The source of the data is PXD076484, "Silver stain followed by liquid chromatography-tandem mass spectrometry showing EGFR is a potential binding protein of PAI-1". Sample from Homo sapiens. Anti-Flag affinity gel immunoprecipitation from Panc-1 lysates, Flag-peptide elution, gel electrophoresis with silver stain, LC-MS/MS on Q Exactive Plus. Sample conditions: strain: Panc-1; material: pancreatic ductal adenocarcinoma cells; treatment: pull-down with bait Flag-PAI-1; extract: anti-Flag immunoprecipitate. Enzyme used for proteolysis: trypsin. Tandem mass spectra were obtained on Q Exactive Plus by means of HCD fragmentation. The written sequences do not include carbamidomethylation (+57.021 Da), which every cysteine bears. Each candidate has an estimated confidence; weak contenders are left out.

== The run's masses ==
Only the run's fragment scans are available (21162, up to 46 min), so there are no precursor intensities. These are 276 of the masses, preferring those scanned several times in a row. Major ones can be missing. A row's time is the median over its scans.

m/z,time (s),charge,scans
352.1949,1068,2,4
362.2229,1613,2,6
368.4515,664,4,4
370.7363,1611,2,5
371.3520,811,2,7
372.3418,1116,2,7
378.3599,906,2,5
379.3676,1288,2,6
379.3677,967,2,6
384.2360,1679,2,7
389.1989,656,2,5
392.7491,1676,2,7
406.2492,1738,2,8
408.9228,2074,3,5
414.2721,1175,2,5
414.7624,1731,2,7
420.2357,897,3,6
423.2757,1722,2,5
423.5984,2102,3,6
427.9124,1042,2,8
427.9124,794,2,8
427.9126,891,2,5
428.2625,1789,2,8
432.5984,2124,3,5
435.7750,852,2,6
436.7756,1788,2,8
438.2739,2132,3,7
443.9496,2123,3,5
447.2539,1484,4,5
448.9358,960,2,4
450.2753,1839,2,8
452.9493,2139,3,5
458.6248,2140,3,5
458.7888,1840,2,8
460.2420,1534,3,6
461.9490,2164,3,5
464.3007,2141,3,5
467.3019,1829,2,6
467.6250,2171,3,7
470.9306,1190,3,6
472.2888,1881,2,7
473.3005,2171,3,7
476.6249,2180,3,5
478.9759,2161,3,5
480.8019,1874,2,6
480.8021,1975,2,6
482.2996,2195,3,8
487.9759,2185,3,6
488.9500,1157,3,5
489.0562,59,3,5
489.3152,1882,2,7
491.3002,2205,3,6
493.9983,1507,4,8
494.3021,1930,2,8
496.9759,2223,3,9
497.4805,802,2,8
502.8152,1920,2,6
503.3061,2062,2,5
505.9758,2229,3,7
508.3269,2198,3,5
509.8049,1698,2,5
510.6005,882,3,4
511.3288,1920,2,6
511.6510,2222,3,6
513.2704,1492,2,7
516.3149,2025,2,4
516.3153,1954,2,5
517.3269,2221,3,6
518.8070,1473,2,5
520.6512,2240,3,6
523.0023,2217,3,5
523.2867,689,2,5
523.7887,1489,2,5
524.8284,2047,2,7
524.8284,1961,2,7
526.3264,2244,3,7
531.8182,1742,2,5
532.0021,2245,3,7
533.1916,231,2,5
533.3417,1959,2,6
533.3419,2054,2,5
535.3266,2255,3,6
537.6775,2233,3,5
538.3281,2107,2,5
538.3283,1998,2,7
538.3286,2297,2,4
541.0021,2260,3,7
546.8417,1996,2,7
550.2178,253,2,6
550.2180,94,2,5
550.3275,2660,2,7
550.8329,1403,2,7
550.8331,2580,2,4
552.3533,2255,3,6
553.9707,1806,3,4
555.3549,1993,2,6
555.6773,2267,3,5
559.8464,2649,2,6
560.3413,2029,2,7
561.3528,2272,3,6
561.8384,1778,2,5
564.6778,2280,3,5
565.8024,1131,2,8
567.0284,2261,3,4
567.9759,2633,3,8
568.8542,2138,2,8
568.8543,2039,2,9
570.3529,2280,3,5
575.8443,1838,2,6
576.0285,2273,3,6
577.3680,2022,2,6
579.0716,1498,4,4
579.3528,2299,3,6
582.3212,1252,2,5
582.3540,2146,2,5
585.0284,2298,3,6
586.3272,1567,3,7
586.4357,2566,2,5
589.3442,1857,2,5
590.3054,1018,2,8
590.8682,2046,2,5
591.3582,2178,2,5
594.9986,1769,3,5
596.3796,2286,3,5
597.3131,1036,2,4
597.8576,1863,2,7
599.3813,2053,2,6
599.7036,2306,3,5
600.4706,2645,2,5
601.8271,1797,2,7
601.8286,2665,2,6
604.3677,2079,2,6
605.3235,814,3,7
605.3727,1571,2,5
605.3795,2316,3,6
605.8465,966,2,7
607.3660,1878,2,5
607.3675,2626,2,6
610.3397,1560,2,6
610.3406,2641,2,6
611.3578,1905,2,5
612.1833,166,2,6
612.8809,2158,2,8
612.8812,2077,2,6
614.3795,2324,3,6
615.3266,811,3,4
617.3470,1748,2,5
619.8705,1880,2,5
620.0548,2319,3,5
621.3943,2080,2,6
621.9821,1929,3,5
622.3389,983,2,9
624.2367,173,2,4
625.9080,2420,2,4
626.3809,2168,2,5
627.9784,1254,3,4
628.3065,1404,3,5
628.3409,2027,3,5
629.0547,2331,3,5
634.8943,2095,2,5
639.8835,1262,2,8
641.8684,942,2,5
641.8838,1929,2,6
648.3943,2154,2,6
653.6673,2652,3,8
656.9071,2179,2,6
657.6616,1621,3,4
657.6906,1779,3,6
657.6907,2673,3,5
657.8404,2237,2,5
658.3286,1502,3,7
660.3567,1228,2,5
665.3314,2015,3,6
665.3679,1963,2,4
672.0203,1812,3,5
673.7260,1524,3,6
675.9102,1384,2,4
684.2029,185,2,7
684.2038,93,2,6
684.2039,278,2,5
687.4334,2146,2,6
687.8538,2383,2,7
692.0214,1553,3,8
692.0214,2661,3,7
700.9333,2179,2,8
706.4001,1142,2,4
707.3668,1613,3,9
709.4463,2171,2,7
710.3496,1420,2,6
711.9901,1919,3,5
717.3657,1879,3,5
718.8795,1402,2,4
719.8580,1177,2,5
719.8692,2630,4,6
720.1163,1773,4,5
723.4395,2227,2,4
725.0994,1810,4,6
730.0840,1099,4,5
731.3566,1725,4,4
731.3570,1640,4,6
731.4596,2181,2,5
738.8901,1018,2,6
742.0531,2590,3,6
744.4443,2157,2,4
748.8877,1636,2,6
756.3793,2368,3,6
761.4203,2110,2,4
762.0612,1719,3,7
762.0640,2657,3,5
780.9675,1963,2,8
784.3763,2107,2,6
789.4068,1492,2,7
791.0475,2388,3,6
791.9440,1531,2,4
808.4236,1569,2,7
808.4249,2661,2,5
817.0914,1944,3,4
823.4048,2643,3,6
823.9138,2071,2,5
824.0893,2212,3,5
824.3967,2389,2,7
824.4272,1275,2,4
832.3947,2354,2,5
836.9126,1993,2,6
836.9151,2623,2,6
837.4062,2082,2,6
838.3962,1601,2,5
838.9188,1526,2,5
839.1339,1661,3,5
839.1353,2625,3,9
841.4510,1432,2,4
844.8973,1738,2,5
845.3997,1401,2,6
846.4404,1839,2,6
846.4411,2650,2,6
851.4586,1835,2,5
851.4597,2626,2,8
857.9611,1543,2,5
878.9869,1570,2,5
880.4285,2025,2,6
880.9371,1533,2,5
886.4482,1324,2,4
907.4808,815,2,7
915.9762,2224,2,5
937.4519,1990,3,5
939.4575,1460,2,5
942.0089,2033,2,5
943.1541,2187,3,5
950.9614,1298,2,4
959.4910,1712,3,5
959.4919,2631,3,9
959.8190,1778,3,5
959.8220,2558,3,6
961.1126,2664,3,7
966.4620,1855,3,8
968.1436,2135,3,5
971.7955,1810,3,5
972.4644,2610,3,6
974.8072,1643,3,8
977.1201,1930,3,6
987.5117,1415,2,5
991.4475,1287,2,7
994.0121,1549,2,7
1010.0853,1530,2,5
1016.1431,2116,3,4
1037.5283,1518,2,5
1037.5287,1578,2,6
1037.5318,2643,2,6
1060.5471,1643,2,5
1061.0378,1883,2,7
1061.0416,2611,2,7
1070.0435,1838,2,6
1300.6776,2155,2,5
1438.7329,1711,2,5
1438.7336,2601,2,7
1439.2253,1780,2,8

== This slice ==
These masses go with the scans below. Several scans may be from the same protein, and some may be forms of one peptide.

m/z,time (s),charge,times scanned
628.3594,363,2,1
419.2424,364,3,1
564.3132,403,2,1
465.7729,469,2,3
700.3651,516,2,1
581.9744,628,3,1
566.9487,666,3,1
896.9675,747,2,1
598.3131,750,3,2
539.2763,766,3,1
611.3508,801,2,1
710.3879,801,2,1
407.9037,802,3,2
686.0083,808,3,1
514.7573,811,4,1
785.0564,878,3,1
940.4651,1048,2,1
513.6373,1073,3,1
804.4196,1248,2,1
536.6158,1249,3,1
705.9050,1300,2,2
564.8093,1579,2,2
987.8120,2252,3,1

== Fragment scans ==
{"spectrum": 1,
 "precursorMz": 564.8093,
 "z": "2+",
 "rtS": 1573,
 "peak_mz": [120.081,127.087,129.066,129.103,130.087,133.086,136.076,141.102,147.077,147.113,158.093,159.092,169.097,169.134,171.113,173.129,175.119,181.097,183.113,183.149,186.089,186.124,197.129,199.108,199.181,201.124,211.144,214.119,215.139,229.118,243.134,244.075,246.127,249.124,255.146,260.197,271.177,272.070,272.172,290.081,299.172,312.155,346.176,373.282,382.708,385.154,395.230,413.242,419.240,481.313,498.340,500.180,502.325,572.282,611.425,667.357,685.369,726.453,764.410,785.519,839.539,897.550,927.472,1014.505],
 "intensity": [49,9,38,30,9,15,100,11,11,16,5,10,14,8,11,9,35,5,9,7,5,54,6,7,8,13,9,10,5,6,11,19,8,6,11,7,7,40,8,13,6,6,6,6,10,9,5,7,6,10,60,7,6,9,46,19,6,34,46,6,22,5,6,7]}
Candidate: ECLDLPLLR
Confidence: 0.99
Fragment assignments:
175.119: y1
498.340: y4
611.425: y5
726.453: y6
839.539: y7
290.081: b2
158.093: y1-NH3
271.177: y2-NH3
481.313: y4-NH3
272.070: b2-H2O
385.154: b3-H2O
500.180: b4-H2O

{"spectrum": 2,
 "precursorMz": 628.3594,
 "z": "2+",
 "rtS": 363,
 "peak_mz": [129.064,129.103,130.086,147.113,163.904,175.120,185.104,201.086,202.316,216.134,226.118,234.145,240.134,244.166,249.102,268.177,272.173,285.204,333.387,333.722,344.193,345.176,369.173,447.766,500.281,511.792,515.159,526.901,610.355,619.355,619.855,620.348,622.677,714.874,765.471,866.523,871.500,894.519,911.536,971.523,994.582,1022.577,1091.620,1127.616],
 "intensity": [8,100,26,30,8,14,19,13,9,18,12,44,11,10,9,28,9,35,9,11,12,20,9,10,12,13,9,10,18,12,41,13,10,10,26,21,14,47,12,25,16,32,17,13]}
Candidate: KRPQIAAEQSK
Confidence: 0.99
Fragment assignments:
147.113: y1
234.145: y2
971.523: y9
1127.616: y10
285.204: b2
765.471: b7
894.519: b8
447.766: b8++
1022.577: b9
511.792: b9++
129.103: y1-H2O
130.086: y1-NH3
216.134: y2-H2O
344.193: y3-H2O
345.176: y3-NH3
268.177: b2-NH3
866.523: a8
994.582: a9
619.355: p-H2O++
619.855: p-NH3++
201.086: AE internal
226.118: PQ internal

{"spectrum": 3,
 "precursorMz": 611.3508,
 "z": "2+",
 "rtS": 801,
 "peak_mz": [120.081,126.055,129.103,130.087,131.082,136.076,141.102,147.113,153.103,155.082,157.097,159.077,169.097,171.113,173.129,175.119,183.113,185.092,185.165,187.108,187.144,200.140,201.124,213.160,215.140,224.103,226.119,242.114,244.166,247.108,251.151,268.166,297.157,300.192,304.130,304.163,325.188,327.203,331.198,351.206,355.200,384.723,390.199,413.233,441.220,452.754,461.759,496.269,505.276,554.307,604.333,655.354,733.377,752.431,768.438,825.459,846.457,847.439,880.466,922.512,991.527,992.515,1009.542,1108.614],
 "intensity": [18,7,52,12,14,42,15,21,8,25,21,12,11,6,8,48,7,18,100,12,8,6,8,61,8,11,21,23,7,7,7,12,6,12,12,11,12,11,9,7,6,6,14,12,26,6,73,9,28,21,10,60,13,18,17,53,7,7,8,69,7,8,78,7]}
Candidate: IVSPGLTIHER
Confidence: 0.99
Fragment assignments:
175.119: y1
304.163: y2
441.220: y3
554.307: y4
655.354: y5
768.438: y6
384.723: y6++
825.459: y7
413.233: y7++
922.512: y8
461.759: y8++
1009.542: y9
505.276: y9++
1108.614: y10
213.160: b2
300.192: b3
452.754: y8-H2O++
991.527: y9-H2O
992.515: y9-NH3
496.269: y9-H2O++
185.165: a2
155.082: PG internal
157.097: SP-CO internal
169.097: VS-H2O internal
171.113: GL internal
185.092: SP internal
187.108: VS internal
187.144: LT-CO internal
215.140: LT internal
224.103: SPG-H2O internal
242.114: SPG internal
251.151: IH internal
268.166: PGL internal
355.200: SPGL internal

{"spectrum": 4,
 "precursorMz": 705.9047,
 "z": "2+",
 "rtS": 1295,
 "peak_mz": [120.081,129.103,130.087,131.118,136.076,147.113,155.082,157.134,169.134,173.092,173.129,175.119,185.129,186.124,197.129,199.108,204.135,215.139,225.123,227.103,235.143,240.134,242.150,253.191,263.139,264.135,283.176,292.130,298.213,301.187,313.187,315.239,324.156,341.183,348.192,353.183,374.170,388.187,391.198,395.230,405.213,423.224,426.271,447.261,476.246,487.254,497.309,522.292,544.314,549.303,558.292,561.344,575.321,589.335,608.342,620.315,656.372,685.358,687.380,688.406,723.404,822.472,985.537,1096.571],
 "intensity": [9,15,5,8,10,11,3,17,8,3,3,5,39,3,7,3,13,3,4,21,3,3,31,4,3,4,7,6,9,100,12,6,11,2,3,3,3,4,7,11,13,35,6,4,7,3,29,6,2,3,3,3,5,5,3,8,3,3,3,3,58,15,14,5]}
Candidate: LALQYVPEPVPGK
Confidence: 0.99
Fragment assignments:
147.113: y1
204.135: y2
301.187: y3
497.309: y5
723.404: y7
822.472: y8
985.537: y9
185.129: b2
298.213: b3
426.271: b4
589.335: b5
688.406: b6
129.103: y1-H2O
130.087: y1-NH3
186.124: y2-H2O
283.176: y3-H2O
608.342: y6-H2O
1096.571: y10-NH3
157.134: a2
155.082: PG internal
169.134: VP-CO internal
197.129: VP internal
199.108: PE-CO internal
227.103: PE internal
235.143: YV-CO internal
242.150: LQ internal
263.139: YV internal
264.135: QY-CO internal
292.130: QY internal
313.187: ALQ internal
324.156: PEP internal
391.198: QYV internal
405.213: LQY internal
423.224: VPEP internal
136.076: immonium Y

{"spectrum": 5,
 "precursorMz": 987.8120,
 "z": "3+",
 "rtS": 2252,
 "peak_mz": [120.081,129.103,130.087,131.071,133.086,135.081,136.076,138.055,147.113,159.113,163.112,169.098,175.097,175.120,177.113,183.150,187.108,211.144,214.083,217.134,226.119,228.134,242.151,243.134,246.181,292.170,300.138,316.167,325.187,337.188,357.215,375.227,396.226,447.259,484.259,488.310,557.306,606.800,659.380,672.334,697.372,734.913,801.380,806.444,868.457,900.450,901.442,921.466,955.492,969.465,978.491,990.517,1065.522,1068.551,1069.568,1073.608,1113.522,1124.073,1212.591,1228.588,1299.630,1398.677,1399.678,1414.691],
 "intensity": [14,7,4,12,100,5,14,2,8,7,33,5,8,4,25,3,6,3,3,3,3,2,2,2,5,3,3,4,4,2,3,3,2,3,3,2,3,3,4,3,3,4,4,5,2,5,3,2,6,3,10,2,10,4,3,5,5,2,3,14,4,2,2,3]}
Candidate: SVPAFLQDEVSGSVMSVYSGDFGNLEVK
Confidence: 0.90
Fragment assignments:
147.113: y1
246.181: y2
375.227: y3
488.310: y4
659.380: y6
806.444: y7
921.466: y8
978.491: y9
1065.522: y10
1228.588: y11
1414.691: y13
187.108: b2
129.103: y1-H2O
130.087: y1-NH3
357.215: y3-H2O
169.098: b2-H2O
337.188: b4-H2O
484.259: b5-H2O
969.465: b9-H2O
1068.551: b10-H2O
1212.591: b12-H2O
1299.630: b13-H2O
1398.677: b14-H2O
1399.678: b14-NH3
159.113: a2
316.167: PAF internal
557.306: PAFLQ internal
672.334: PAFLQD internal
120.081: immonium F
136.076: immonium Y

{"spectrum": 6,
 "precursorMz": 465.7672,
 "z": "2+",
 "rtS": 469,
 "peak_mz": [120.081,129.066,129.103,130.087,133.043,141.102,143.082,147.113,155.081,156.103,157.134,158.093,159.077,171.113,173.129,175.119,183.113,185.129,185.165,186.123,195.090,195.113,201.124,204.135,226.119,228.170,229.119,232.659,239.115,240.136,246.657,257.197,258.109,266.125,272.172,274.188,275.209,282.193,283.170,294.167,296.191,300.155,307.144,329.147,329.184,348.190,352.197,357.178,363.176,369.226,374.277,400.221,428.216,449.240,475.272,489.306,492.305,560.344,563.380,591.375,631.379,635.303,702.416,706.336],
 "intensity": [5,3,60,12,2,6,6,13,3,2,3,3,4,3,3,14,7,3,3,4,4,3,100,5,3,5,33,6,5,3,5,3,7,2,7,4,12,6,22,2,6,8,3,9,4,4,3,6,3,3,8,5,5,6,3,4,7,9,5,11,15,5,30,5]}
Candidate: DLAAADVKK
Confidence: 0.99
Fragment assignments:
147.113: y1
275.209: y2
374.277: y3
489.306: y4
560.344: y5
631.379: y6
702.416: y7
229.119: b2
300.155: b3
129.103: y1-H2O
130.087: y1-NH3
257.197: y2-H2O
201.124: a2
143.082: AA internal
157.134: LA-CO internal
185.129: LA internal
228.170: VK internal
258.109: AAD internal
329.147: AAAD internal
357.178: AADV internal

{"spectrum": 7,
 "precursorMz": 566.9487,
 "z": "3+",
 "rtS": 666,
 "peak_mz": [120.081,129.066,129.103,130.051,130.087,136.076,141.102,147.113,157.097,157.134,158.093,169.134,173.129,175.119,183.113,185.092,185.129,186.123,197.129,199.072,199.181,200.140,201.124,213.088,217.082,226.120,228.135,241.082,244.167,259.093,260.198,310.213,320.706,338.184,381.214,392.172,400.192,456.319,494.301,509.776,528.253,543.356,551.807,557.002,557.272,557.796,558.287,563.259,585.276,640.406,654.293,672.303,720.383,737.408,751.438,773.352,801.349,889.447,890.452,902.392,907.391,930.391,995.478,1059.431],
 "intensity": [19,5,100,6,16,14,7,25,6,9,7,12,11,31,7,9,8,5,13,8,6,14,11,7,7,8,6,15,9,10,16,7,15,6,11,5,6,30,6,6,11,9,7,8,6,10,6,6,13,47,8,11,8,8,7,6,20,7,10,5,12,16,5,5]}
Candidate: DRQQGSEEEPSPVLK
Confidence: 0.99
Fragment assignments:
147.113: y1
260.198: y2
456.319: y4
543.356: y5
640.406: y6
320.706: y6++
400.192: b3
528.253: b4
585.276: b5
672.303: b6
801.349: b7
930.391: b8
1059.431: b9
129.103: y1-H2O
130.087: y1-NH3
751.438: y7-H2O
654.293: b6-H2O
392.172: b7-H2O++
773.352: a7
902.392: a8
310.213: PVL internal
381.214: PSPV internal
494.301: PSPVL internal

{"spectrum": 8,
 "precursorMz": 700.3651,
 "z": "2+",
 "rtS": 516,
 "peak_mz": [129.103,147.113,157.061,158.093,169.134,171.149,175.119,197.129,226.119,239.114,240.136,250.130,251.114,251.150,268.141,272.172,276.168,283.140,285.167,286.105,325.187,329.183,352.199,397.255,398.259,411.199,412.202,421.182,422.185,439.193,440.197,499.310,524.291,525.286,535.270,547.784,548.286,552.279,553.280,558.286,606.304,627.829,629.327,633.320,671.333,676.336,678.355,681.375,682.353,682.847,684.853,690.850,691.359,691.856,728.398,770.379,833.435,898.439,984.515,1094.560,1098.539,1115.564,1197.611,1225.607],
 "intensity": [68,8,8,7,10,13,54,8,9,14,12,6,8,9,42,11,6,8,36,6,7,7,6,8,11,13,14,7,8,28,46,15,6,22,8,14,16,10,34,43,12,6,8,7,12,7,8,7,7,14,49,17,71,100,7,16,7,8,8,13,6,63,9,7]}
Candidate: QRPGQQVATCVR
Confidence: 0.90
Fragment assignments:
175.119: y1
535.270: y4
606.304: y5
833.435: y7
1115.564: y10
558.286: y10++
285.167: b2
1225.607: b11
158.093: y1-NH3
1098.539: y10-NH3
627.829: y11-NH3++
268.141: b2-NH3
1197.611: a11
691.359: p-H2O++
691.856: p-NH3++
283.140: PGQ internal
411.199: PGQQ internal

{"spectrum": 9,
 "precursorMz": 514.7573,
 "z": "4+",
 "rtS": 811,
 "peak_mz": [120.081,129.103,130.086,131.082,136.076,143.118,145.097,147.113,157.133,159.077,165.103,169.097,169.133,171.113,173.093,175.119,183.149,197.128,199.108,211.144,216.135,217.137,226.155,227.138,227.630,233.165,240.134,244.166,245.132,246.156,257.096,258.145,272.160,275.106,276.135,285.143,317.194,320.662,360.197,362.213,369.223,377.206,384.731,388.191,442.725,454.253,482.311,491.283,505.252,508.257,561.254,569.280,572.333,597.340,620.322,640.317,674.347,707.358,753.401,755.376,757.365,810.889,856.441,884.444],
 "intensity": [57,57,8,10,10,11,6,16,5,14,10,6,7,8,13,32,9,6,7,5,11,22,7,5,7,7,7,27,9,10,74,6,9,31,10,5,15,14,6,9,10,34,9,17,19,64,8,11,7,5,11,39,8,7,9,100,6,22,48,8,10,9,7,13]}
Candidate: TGLFQTSKEDELSESKEK
Confidence: 0.90
Fragment assignments:
147.113: y1
491.283: y4
620.322: y5
707.358: y6
755.376: y13++
159.077: b2
272.160: b3
129.103: y1-H2O
130.086: y1-NH3
258.145: y2-H2O
810.889: y14-NH3++
131.082: a2
244.166: a3
120.081: immonium F

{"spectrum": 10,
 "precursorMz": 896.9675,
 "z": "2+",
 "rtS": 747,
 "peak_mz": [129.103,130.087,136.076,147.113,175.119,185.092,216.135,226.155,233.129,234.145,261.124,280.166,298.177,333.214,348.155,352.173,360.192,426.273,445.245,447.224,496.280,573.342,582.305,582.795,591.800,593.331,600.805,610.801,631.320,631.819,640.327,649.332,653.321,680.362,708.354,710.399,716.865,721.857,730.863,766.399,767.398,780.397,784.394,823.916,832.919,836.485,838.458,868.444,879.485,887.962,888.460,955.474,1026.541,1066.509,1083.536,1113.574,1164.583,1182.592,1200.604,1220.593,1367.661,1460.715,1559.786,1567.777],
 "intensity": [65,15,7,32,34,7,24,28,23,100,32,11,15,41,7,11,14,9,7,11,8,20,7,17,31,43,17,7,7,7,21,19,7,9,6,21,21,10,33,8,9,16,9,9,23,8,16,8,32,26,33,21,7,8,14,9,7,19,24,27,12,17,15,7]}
Candidate: KPSLFHQSTSSPYVSK
Confidence: 0.99
Fragment assignments:
147.113: y1
234.145: y2
333.214: y3
496.280: y4
593.331: y5
680.362: y6
767.398: y7
868.444: y8
955.474: y9
1083.536: y10
1220.593: y11
610.801: y11++
1367.661: y12
1567.777: y14
784.394: y14++
832.919: y15++
226.155: b2
426.273: b4
573.342: b5
710.399: b6
838.458: b7
1026.541: b9
1113.574: b10
1200.604: b11
600.805: b11++
649.332: b12++
1460.715: b13
730.863: b13++
1559.786: b14
780.397: b14++
823.916: b15++
129.103: y1-H2O
130.087: y1-NH3
216.135: y2-H2O
1066.509: y10-NH3
1182.592: b11-H2O
591.800: b11-H2O++
640.327: b12-H2O++
721.857: b13-H2O++
887.962: p-H2O++
888.460: p-NH3++
185.092: PS internal
233.129: PY-CO internal
261.124: PY internal
280.166: PSL-H2O internal
298.177: PSL internal
348.155: SPY internal
360.192: PYV internal
445.245: PSLF internal
447.224: SPYV internal
582.305: PSLFH internal
136.076: immonium Y

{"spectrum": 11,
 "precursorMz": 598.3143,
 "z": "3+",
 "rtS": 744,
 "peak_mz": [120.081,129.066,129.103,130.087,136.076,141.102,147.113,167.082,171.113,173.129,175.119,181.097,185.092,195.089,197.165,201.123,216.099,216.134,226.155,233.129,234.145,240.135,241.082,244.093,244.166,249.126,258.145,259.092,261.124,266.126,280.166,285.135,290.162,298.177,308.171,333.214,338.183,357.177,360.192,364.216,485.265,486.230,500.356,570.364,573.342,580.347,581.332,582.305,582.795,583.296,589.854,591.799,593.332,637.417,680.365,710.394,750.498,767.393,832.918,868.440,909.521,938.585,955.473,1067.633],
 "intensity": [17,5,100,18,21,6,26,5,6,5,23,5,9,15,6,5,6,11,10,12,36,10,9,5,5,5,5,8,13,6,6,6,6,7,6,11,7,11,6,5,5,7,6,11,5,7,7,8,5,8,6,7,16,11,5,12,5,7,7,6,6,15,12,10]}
Same neutral mass as scan 10, in a different charge state and at about the same time. Shared peaks include scan 10's y2, y3, y5, y6, y7, y8, y9 and y15++.
Candidate: KPSLFHQSTSSPYVSK
Confidence: 0.99
Fragment assignments:
147.113: y1
234.145: y2
333.214: y3
593.332: y5
680.365: y6
767.393: y7
868.440: y8
955.473: y9
832.918: y15++
226.155: b2
573.342: b5
710.394: b6
129.103: y1-H2O
130.087: y1-NH3
216.134: y2-H2O
591.799: b11-H2O++
280.166: PSL-H2O internal
298.177: PSL internal
360.192: PYV internal
582.305: PSLFH internal
120.081: immonium F
136.076: immonium Y

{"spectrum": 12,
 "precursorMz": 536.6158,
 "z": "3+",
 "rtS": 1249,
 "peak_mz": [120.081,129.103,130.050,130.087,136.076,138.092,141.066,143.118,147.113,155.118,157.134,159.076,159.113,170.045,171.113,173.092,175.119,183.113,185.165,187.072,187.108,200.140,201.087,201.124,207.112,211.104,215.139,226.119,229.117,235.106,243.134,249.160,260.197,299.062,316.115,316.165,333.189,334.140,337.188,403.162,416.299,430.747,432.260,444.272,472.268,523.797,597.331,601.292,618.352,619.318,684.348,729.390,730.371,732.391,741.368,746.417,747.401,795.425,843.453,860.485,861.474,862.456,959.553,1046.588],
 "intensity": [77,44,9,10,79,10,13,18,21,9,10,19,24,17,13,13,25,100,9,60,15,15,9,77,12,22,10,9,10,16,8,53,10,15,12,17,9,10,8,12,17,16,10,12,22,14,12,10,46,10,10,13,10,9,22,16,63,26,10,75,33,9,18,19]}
Candidate: EVGEFSVLESDRLK
Confidence: 0.99
Fragment assignments:
147.113: y1
260.197: y2
416.299: y3
618.352: y5
747.401: y6
860.485: y7
430.747: y7++
959.553: y8
1046.588: y9
523.797: y9++
597.331: y10++
229.117: b2
129.103: y1-H2O
130.087: y1-NH3
200.140: y3-NH3++
729.390: y6-H2O
730.371: y6-NH3
843.453: y7-NH3
201.124: a2
334.140: GEF internal
120.081: immonium F
Likely co-fragmented peptide: ARPFPDGLAEDIDKGEVSAR [z=4] - y1 175.119, y3 333.189, y4 432.260, b4 472.268, b6 684.348, b7 741.368, y7 746.417

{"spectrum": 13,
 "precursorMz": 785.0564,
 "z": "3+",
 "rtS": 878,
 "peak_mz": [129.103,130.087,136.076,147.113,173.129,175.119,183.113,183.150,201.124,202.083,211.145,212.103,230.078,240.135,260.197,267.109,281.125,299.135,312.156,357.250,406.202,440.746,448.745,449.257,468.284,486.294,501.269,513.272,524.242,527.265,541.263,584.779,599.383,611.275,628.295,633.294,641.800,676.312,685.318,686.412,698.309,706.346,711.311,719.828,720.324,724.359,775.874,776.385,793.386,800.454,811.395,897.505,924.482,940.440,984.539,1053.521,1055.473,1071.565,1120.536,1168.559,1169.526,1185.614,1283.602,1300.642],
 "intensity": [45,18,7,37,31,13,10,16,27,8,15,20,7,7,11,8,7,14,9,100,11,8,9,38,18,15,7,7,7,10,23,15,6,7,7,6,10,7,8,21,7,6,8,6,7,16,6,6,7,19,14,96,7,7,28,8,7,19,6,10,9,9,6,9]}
Candidate: ISEKEHSLEDNSSPNSLEPLK
Confidence: 0.99
Fragment assignments:
147.113: y1
260.197: y2
357.250: y3
486.294: y4
599.383: y5
686.412: y6
800.454: y7
897.505: y8
449.257: y8++
984.539: y9
1071.565: y10
1185.614: y11
1300.642: y12
1120.536: y20++
201.124: b2
724.359: b6
811.395: b7
406.202: b7++
924.482: b8
1053.521: b9
527.265: b9++
1168.559: b10
584.779: b10++
641.800: b11++
685.318: b12++
129.103: y1-H2O
130.087: y1-NH3
468.284: y4-H2O
440.746: y8-NH3++
1283.602: y12-NH3
183.113: b2-H2O
312.156: b3-H2O
793.386: b7-H2O
633.294: b11-NH3++
676.312: b12-H2O++
719.828: b13-H2O++
720.324: b13-NH3++
173.129: a2
183.150: PL-CO internal
202.083: NS internal
211.145: PL internal
212.103: PN internal
230.078: DN internal
267.109: EH internal
281.125: SPN-H2O internal
299.135: SPN internal
541.263: PNSLE internal

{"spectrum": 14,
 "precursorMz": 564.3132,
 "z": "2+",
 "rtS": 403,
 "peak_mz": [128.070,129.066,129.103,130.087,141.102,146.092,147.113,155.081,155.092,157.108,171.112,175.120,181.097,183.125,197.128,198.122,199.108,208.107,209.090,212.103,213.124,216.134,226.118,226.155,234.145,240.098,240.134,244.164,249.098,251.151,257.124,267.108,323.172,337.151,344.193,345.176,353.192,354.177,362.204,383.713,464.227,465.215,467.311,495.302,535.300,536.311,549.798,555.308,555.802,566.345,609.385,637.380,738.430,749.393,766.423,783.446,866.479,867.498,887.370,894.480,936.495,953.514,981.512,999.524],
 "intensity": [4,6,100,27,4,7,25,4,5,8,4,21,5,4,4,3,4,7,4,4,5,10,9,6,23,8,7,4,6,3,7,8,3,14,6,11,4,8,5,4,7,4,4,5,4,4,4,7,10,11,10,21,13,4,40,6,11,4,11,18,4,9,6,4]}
Against scan 2, this peptide measures about 128.09 Da lighter. Shared peaks include that scan's y1 and y2. Shifted by that mass, divided by the ion's charge: that scan's b7 to 637.380 (b6 here), b8 to 766.423 (b7 here), b8++ to 383.713 (b7++ here), b9 to 894.480 (b8 here).
Candidate: RPQIAAEQSK
Confidence: 0.99
Fragment assignments:
147.113: y1
234.145: y2
362.204: y3
495.302: b4
566.345: b5
637.380: b6
766.423: b7
383.713: b7++
894.480: b8
981.512: b9
129.103: y1-H2O
130.087: y1-NH3
216.134: y2-H2O
344.193: y3-H2O
345.176: y3-NH3
953.514: y9-H2O
749.393: b7-NH3
467.311: a4
609.385: a6
738.430: a7
555.308: p-H2O++
555.802: p-NH3++

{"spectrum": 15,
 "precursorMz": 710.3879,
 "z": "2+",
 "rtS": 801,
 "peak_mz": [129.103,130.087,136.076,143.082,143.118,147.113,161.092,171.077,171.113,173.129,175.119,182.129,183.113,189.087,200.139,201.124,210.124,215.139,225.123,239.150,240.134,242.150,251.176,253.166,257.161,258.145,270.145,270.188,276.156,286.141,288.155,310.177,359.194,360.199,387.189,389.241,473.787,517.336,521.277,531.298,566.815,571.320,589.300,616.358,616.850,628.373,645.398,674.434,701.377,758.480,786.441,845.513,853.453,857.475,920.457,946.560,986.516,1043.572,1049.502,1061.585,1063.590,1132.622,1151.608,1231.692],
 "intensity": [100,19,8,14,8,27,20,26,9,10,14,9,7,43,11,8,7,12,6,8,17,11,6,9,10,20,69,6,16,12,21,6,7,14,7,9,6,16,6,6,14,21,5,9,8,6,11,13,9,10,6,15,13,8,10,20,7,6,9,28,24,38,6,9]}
Candidate: STVADTSIQKLEK
Confidence: 0.99
Fragment assignments:
147.113: y1
276.156: y2
389.241: y3
517.336: y4
645.398: y5
758.480: y6
845.513: y7
946.560: y8
473.787: y8++
1061.585: y9
531.298: y9++
1132.622: y10
566.815: y10++
1231.692: y11
616.358: y11++
189.087: b2
288.155: b3
359.194: b4
129.103: y1-H2O
130.087: y1-NH3
258.145: y2-H2O
628.373: y5-NH3
1043.572: y9-H2O
171.077: b2-H2O
270.145: b3-H2O
161.092: a2
701.377: p-H2O++
143.118: VA-CO internal
171.113: VA internal
173.129: TV-CO internal
183.113: TV-H2O internal
201.124: TV internal
242.150: IQ internal
257.161: QK internal
286.141: VAD internal
387.189: TVAD internal

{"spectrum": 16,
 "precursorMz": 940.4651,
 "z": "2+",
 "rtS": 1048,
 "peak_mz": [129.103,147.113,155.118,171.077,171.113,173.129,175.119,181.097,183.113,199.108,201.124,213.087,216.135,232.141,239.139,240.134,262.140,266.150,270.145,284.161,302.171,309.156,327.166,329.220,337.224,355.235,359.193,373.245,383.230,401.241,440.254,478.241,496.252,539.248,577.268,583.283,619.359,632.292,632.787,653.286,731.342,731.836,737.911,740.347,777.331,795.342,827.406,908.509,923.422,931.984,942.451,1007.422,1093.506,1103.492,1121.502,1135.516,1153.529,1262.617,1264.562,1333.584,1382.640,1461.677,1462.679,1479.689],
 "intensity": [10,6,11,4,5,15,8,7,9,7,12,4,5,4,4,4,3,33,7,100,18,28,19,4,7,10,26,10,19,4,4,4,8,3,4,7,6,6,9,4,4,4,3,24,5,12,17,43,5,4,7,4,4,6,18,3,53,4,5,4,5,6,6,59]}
Candidate: ISTVPTQPDNPFSHPDK
Confidence: 0.99
Fragment assignments:
147.113: y1
262.140: y2
359.193: y3
496.252: y4
583.283: y5
827.406: y7
1153.529: y10
577.268: y10++
1382.640: y12
1479.689: y13
740.347: y13++
201.124: b2
302.171: b3
401.241: b4
129.103: y1-H2O
478.241: y4-H2O
1135.516: y10-H2O
1264.562: y11-NH3
632.292: y11-H2O++
632.787: y11-NH3++
1461.677: y13-H2O
731.342: y13-H2O++
731.836: y13-NH3++
183.113: b2-H2O
284.161: b3-H2O
383.230: b4-H2O
173.129: a2
373.245: a4
171.113: PT-CO internal
181.097: PT-H2O internal
199.108: PT internal
213.087: PD internal
309.156: PTQ-H2O internal
327.166: PTQ internal
539.248: PTQPD internal
653.286: PTQPDN internal
1462.679: y13-H2O isotope

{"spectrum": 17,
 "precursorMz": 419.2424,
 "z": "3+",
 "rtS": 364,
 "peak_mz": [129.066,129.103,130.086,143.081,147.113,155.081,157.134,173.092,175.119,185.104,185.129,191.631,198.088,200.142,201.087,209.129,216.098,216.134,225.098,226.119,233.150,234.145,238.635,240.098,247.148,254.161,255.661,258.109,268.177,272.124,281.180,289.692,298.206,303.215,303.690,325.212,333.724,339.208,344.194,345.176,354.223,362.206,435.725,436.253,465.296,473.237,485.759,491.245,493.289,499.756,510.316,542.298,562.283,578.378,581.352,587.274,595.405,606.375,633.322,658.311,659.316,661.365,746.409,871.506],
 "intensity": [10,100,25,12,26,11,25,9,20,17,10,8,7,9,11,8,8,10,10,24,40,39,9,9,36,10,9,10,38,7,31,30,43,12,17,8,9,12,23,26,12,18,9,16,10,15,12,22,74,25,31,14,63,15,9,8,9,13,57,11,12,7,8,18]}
Relative to scan 14, this peptide measures about 128.09 Da heavier. The peaks in common include that scan's y1, y2 and y3.
Candidate: KRPQIAAEQSK
Confidence: 0.99
Fragment assignments:
147.113: y1
234.145: y2
362.206: y3
491.245: y4
562.283: y5
633.322: y6
746.409: y7
191.631: b3++
510.316: b4
255.661: b4++
129.103: y1-H2O
130.086: y1-NH3
216.134: y2-H2O
344.194: y3-H2O
345.176: y3-NH3
173.092: y3-NH3++
473.237: y4-H2O
268.177: b2-NH3
493.289: b4-NH3
247.148: b4-NH3++
606.375: b5-NH3
303.690: b5-NH3++
339.208: b6-NH3++
143.081: AA internal
157.134: IA-CO internal
185.129: IA internal
198.088: QS-H2O internal
201.087: AE internal
216.098: QS internal
226.119: PQ internal
240.098: EQ-H2O internal
254.161: RP internal
258.109: EQ internal
272.124: AAE internal

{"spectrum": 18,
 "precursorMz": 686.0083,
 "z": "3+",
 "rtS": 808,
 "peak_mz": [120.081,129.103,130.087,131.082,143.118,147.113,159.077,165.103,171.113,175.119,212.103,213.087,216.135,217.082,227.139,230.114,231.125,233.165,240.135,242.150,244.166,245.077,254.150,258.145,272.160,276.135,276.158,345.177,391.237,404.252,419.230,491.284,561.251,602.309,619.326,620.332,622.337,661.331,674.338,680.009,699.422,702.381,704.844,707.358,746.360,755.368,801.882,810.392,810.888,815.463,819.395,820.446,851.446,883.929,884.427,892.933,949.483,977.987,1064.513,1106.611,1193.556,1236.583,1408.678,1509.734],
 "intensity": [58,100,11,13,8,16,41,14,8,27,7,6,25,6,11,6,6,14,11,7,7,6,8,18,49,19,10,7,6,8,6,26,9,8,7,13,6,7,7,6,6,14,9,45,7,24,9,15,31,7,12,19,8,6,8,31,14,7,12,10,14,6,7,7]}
The same neutral mass as scan 9, in a different charge state and at about the same time. The peaks in common include scan 9's b2, b3, y1, y4, y5, y6 and y13++.
Candidate: TGLFQTSKEDELSESKEK
Confidence: 0.99
Fragment assignments:
147.113: y1
276.158: y2
404.252: y3
491.284: y4
620.332: y5
707.358: y6
820.446: y7
949.483: y8
1064.513: y9
1193.556: y10
661.331: y11++
1408.678: y12
704.844: y12++
1509.734: y13
755.368: y13++
819.395: y14++
892.933: y15++
977.987: y17++
159.077: b2
272.160: b3
419.230: b4
1236.583: b11
129.103: y1-H2O
130.087: y1-NH3
258.145: y2-H2O
602.309: y5-H2O
345.177: y6-H2O++
746.360: y13-H2O++
810.392: y14-H2O++
810.888: y14-NH3++
883.929: y15-H2O++
884.427: y15-NH3++
254.150: b3-H2O
131.082: a2
244.166: a3
391.237: a4
680.009: p-H2O+++
143.118: GL-CO internal
171.113: GL internal
212.103: QT-H2O internal
216.135: SK internal
217.082: SE internal
230.114: QT internal
245.077: ED internal
276.135: FQ internal
120.081: immonium F

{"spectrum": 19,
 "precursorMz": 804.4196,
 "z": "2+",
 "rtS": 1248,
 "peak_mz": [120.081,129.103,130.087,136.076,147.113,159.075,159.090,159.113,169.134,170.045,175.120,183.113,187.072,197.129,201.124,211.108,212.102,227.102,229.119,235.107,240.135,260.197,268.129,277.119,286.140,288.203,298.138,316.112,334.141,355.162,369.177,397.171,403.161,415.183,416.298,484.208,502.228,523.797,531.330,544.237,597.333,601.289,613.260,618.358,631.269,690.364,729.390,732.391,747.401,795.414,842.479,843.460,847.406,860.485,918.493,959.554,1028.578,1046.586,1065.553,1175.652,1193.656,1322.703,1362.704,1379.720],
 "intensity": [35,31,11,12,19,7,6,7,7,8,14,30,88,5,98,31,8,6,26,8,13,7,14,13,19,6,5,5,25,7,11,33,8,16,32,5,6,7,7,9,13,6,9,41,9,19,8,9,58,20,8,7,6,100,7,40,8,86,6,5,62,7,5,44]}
Same neutral mass as scan 12, at another charge and at about the same time. Recurring here: that scan's y3, y5, y6, y7, y8, y9, y9++ and y10++.
Candidate: EVGEFSVLESDRLK
Confidence: 0.99
Fragment assignments:
147.113: y1
260.197: y2
416.298: y3
531.330: y4
618.358: y5
747.401: y6
860.485: y7
959.554: y8
1046.586: y9
523.797: y9++
1193.656: y10
597.333: y10++
1322.703: y11
1379.720: y12
690.364: y12++
229.119: b2
286.140: b3
415.183: b4
129.103: y1-H2O
130.087: y1-NH3
729.390: y6-H2O
842.479: y7-H2O
843.460: y7-NH3
1028.578: y9-H2O
1175.652: y10-H2O
1362.704: y12-NH3
211.108: b2-H2O
268.129: b3-H2O
397.171: b4-H2O
544.237: b5-H2O
631.269: b6-H2O
201.124: a2
795.414: p-H2O++
159.075: GE-CO internal
187.072: GE internal
235.107: FS internal
277.119: EF internal
334.141: GEF internal
120.081: immonium F

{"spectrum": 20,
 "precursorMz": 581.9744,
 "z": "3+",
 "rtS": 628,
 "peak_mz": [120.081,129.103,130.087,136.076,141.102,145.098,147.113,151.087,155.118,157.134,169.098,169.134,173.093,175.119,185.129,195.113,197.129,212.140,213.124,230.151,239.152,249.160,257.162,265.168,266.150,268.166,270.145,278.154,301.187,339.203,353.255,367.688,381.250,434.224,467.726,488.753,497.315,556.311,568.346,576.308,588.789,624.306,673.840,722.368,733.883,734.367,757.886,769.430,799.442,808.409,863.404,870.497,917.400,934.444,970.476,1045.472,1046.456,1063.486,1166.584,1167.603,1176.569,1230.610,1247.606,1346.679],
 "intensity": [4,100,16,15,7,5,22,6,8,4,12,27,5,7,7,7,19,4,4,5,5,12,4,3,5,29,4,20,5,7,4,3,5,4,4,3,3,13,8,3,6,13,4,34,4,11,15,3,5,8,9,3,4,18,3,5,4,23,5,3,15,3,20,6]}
Candidate: KTAPVALEAENRGEMK
Confidence: 0.99
Fragment assignments:
147.113: y1
278.154: y2
734.367: y6
367.688: y6++
863.404: y7
934.444: y8
467.726: y8++
1063.486: y9
1176.569: y10
588.789: y10++
1247.606: y11
624.306: y11++
1346.679: y12
673.840: y12++
722.368: y13++
757.886: y14++
808.409: y15++
230.151: b2
301.187: b3
497.315: b5
249.160: b5++
568.346: b6
733.883: b14++
129.103: y1-H2O
130.087: y1-NH3
1045.472: y9-H2O
1046.456: y9-NH3
212.140: b2-H2O
213.124: b2-NH3
141.102: AP-CO internal
145.098: TA-CO internal
157.134: AL-CO internal
169.098: AP internal
169.134: PV-CO internal
173.093: TA internal
185.129: AL internal
197.129: PV internal
268.166: APV internal
270.145: TAP internal
339.203: APVA internal
381.250: PVAL internal

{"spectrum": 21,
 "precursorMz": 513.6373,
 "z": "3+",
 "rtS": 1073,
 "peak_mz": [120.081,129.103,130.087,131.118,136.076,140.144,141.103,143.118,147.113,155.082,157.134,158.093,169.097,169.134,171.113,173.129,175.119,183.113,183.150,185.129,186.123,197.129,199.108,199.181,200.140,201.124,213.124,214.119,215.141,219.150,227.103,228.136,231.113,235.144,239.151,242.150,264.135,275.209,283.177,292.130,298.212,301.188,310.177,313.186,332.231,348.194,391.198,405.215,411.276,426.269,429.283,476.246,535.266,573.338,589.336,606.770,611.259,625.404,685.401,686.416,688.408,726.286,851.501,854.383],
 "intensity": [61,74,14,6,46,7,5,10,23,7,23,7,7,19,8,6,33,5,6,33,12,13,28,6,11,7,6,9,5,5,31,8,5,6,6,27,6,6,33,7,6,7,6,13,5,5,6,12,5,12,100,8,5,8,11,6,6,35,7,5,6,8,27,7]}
Against scan 4, the neutral mass is about 128.10 Da heavier. Recurring here: scan 4's b2, b3, b4, b5, b6 and y1. Shifted by that mass: scan 4's y2 to 332.231 (y3 here), y3 to 429.283 (y4 here), y5 to 625.404 (y6 here), y7 to 851.501 (y8 here).
Candidate: LALQYVPEPVPGKK
Confidence: 0.99
Fragment assignments:
147.113: y1
275.209: y2
332.231: y3
429.283: y4
625.404: y6
851.501: y8
185.129: b2
298.212: b3
426.269: b4
589.336: b5
688.408: b6
129.103: y1-H2O
130.087: y1-NH3
411.276: y4-H2O
157.134: a2
283.177: PGK internal
313.186: ALQ internal
391.198: QYV internal
405.215: LQY internal
136.076: immonium Y

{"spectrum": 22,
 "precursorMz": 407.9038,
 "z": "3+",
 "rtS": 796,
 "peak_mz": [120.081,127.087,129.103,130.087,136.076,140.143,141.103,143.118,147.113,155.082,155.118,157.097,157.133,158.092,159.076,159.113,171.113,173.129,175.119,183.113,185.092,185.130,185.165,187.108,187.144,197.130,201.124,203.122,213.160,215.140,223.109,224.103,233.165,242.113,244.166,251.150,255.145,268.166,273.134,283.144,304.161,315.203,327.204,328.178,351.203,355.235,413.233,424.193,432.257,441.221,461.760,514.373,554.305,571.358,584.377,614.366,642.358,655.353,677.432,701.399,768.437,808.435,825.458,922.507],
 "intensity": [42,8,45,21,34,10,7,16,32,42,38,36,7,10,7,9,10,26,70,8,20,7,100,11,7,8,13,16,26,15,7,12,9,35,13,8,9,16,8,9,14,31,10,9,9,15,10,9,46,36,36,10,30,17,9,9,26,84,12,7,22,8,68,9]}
The same neutral mass as scan 3, in a different charge state and at about the same time. Shared peaks include scan 3's y3, y4, y5, y6, y7, y7++, y8 and y8++.
Candidate: IVSPGLTIHER
Confidence: 0.99
Fragment assignments:
175.119: y1
304.161: y2
441.221: y3
554.305: y4
655.353: y5
328.178: y5++
768.437: y6
825.458: y7
413.233: y7++
922.507: y8
461.760: y8++
213.160: b2
158.092: y1-NH3
424.193: y3-NH3
808.435: y7-NH3
185.165: a2
224.103: SPG-H2O internal
242.113: SPG internal
268.166: PGL internal

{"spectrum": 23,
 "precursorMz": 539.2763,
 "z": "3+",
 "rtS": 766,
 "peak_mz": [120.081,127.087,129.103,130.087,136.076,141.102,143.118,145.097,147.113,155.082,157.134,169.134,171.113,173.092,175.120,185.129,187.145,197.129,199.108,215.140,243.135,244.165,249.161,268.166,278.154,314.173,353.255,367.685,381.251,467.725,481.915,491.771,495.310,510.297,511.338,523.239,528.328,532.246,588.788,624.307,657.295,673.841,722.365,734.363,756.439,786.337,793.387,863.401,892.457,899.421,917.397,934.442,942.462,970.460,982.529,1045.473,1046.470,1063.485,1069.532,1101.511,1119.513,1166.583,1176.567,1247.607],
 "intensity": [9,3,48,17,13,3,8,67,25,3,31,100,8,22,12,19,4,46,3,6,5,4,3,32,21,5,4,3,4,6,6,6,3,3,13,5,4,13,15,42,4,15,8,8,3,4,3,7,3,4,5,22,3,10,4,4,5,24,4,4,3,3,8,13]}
Compared with scan 20, the neutral mass is about 128.09 Da lighter. The peaks in common include scan 20's y8++, y9, y10, y10++, y11, y11++, y12++ and y13++. Moved by the same mass: scan 20's b3 to 173.092 (b2 here).
Candidate: TAPVALEAENRGEMK
Confidence: 0.99
Fragment assignments:
147.113: y1
278.154: y2
734.363: y6
367.685: y6++
863.401: y7
934.442: y8
467.725: y8++
1063.485: y9
532.246: y9++
1176.567: y10
588.788: y10++
1247.607: y11
624.307: y11++
673.841: y12++
722.365: y13++
481.915: y13+++
173.092: b2
129.103: y1-H2O
130.087: y1-NH3
1045.473: y9-H2O
523.239: y9-H2O++
155.082: b2-H2O
145.097: a2
143.118: VA-CO internal
157.134: AL-CO internal
169.134: PV-CO internal
171.113: VA internal
185.129: AL internal
197.129: PV internal
215.140: LE-CO internal
243.135: LE internal
268.166: APV internal
314.173: ALE internal
381.251: PVAL internal
510.297: PVALE internal
1046.470: y9-H2O isotope

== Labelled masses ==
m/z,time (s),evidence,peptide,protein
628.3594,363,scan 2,KRPQIAAEQSK,SYTL2
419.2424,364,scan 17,KRPQIAAEQSK,SYTL2
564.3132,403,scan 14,RPQIAAEQSK,SYTL2
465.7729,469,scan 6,DLAAADVKK,SYTL2
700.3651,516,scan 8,QRPGQQVATCVR,CSDE1
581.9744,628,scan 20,KTAPVALEAENRGEMK,SYTL2
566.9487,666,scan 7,DRQQGSEEEPSPVLK,SYTL2
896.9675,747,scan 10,KPSLFHQSTSSPYVSK,SYTL2
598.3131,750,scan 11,KPSLFHQSTSSPYVSK,SYTL2
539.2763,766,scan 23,TAPVALEAENRGEMK,SYTL2
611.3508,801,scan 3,IVSPGLTIHER,SYTL2
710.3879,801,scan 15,STVADTSIQKLEK,SYTL2
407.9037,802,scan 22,IVSPGLTIHER,SYTL2
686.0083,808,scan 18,TGLFQTSKEDELSESKEK,SYTL2
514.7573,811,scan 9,TGLFQTSKEDELSESKEK,SYTL2
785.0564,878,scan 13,ISEKEHSLEDNSSPNSLEPLK,SYTL2
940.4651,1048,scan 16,ISTVPTQPDNPFSHPDK,a variant or close relative of SYTL2
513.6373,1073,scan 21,LALQYVPEPVPGKK,SYTL2
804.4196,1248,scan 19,EVGEFSVLESDRLK,SYTL2
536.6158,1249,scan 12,EVGEFSVLESDRLK,SYTL2
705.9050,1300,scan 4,LALQYVPEPVPGK,SYTL2
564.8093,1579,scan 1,ECLDLPLLR,SYTL2
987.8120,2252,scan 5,SVPAFLQDEVSGSVMSVYSGDFGNLEVK,a variant or close relative of SYTL2

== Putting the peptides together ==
- Scans 1, 2, 3, 4, 5, 6, 7, 9, 10, 11, 12, 13, 14, 15, 16, 17, 18, 19, 20, 21, 22 and 23: 17 peptides of Synaptotagmin-like protein 2 (SYTL2, Q9HCH5) or of its close relatives.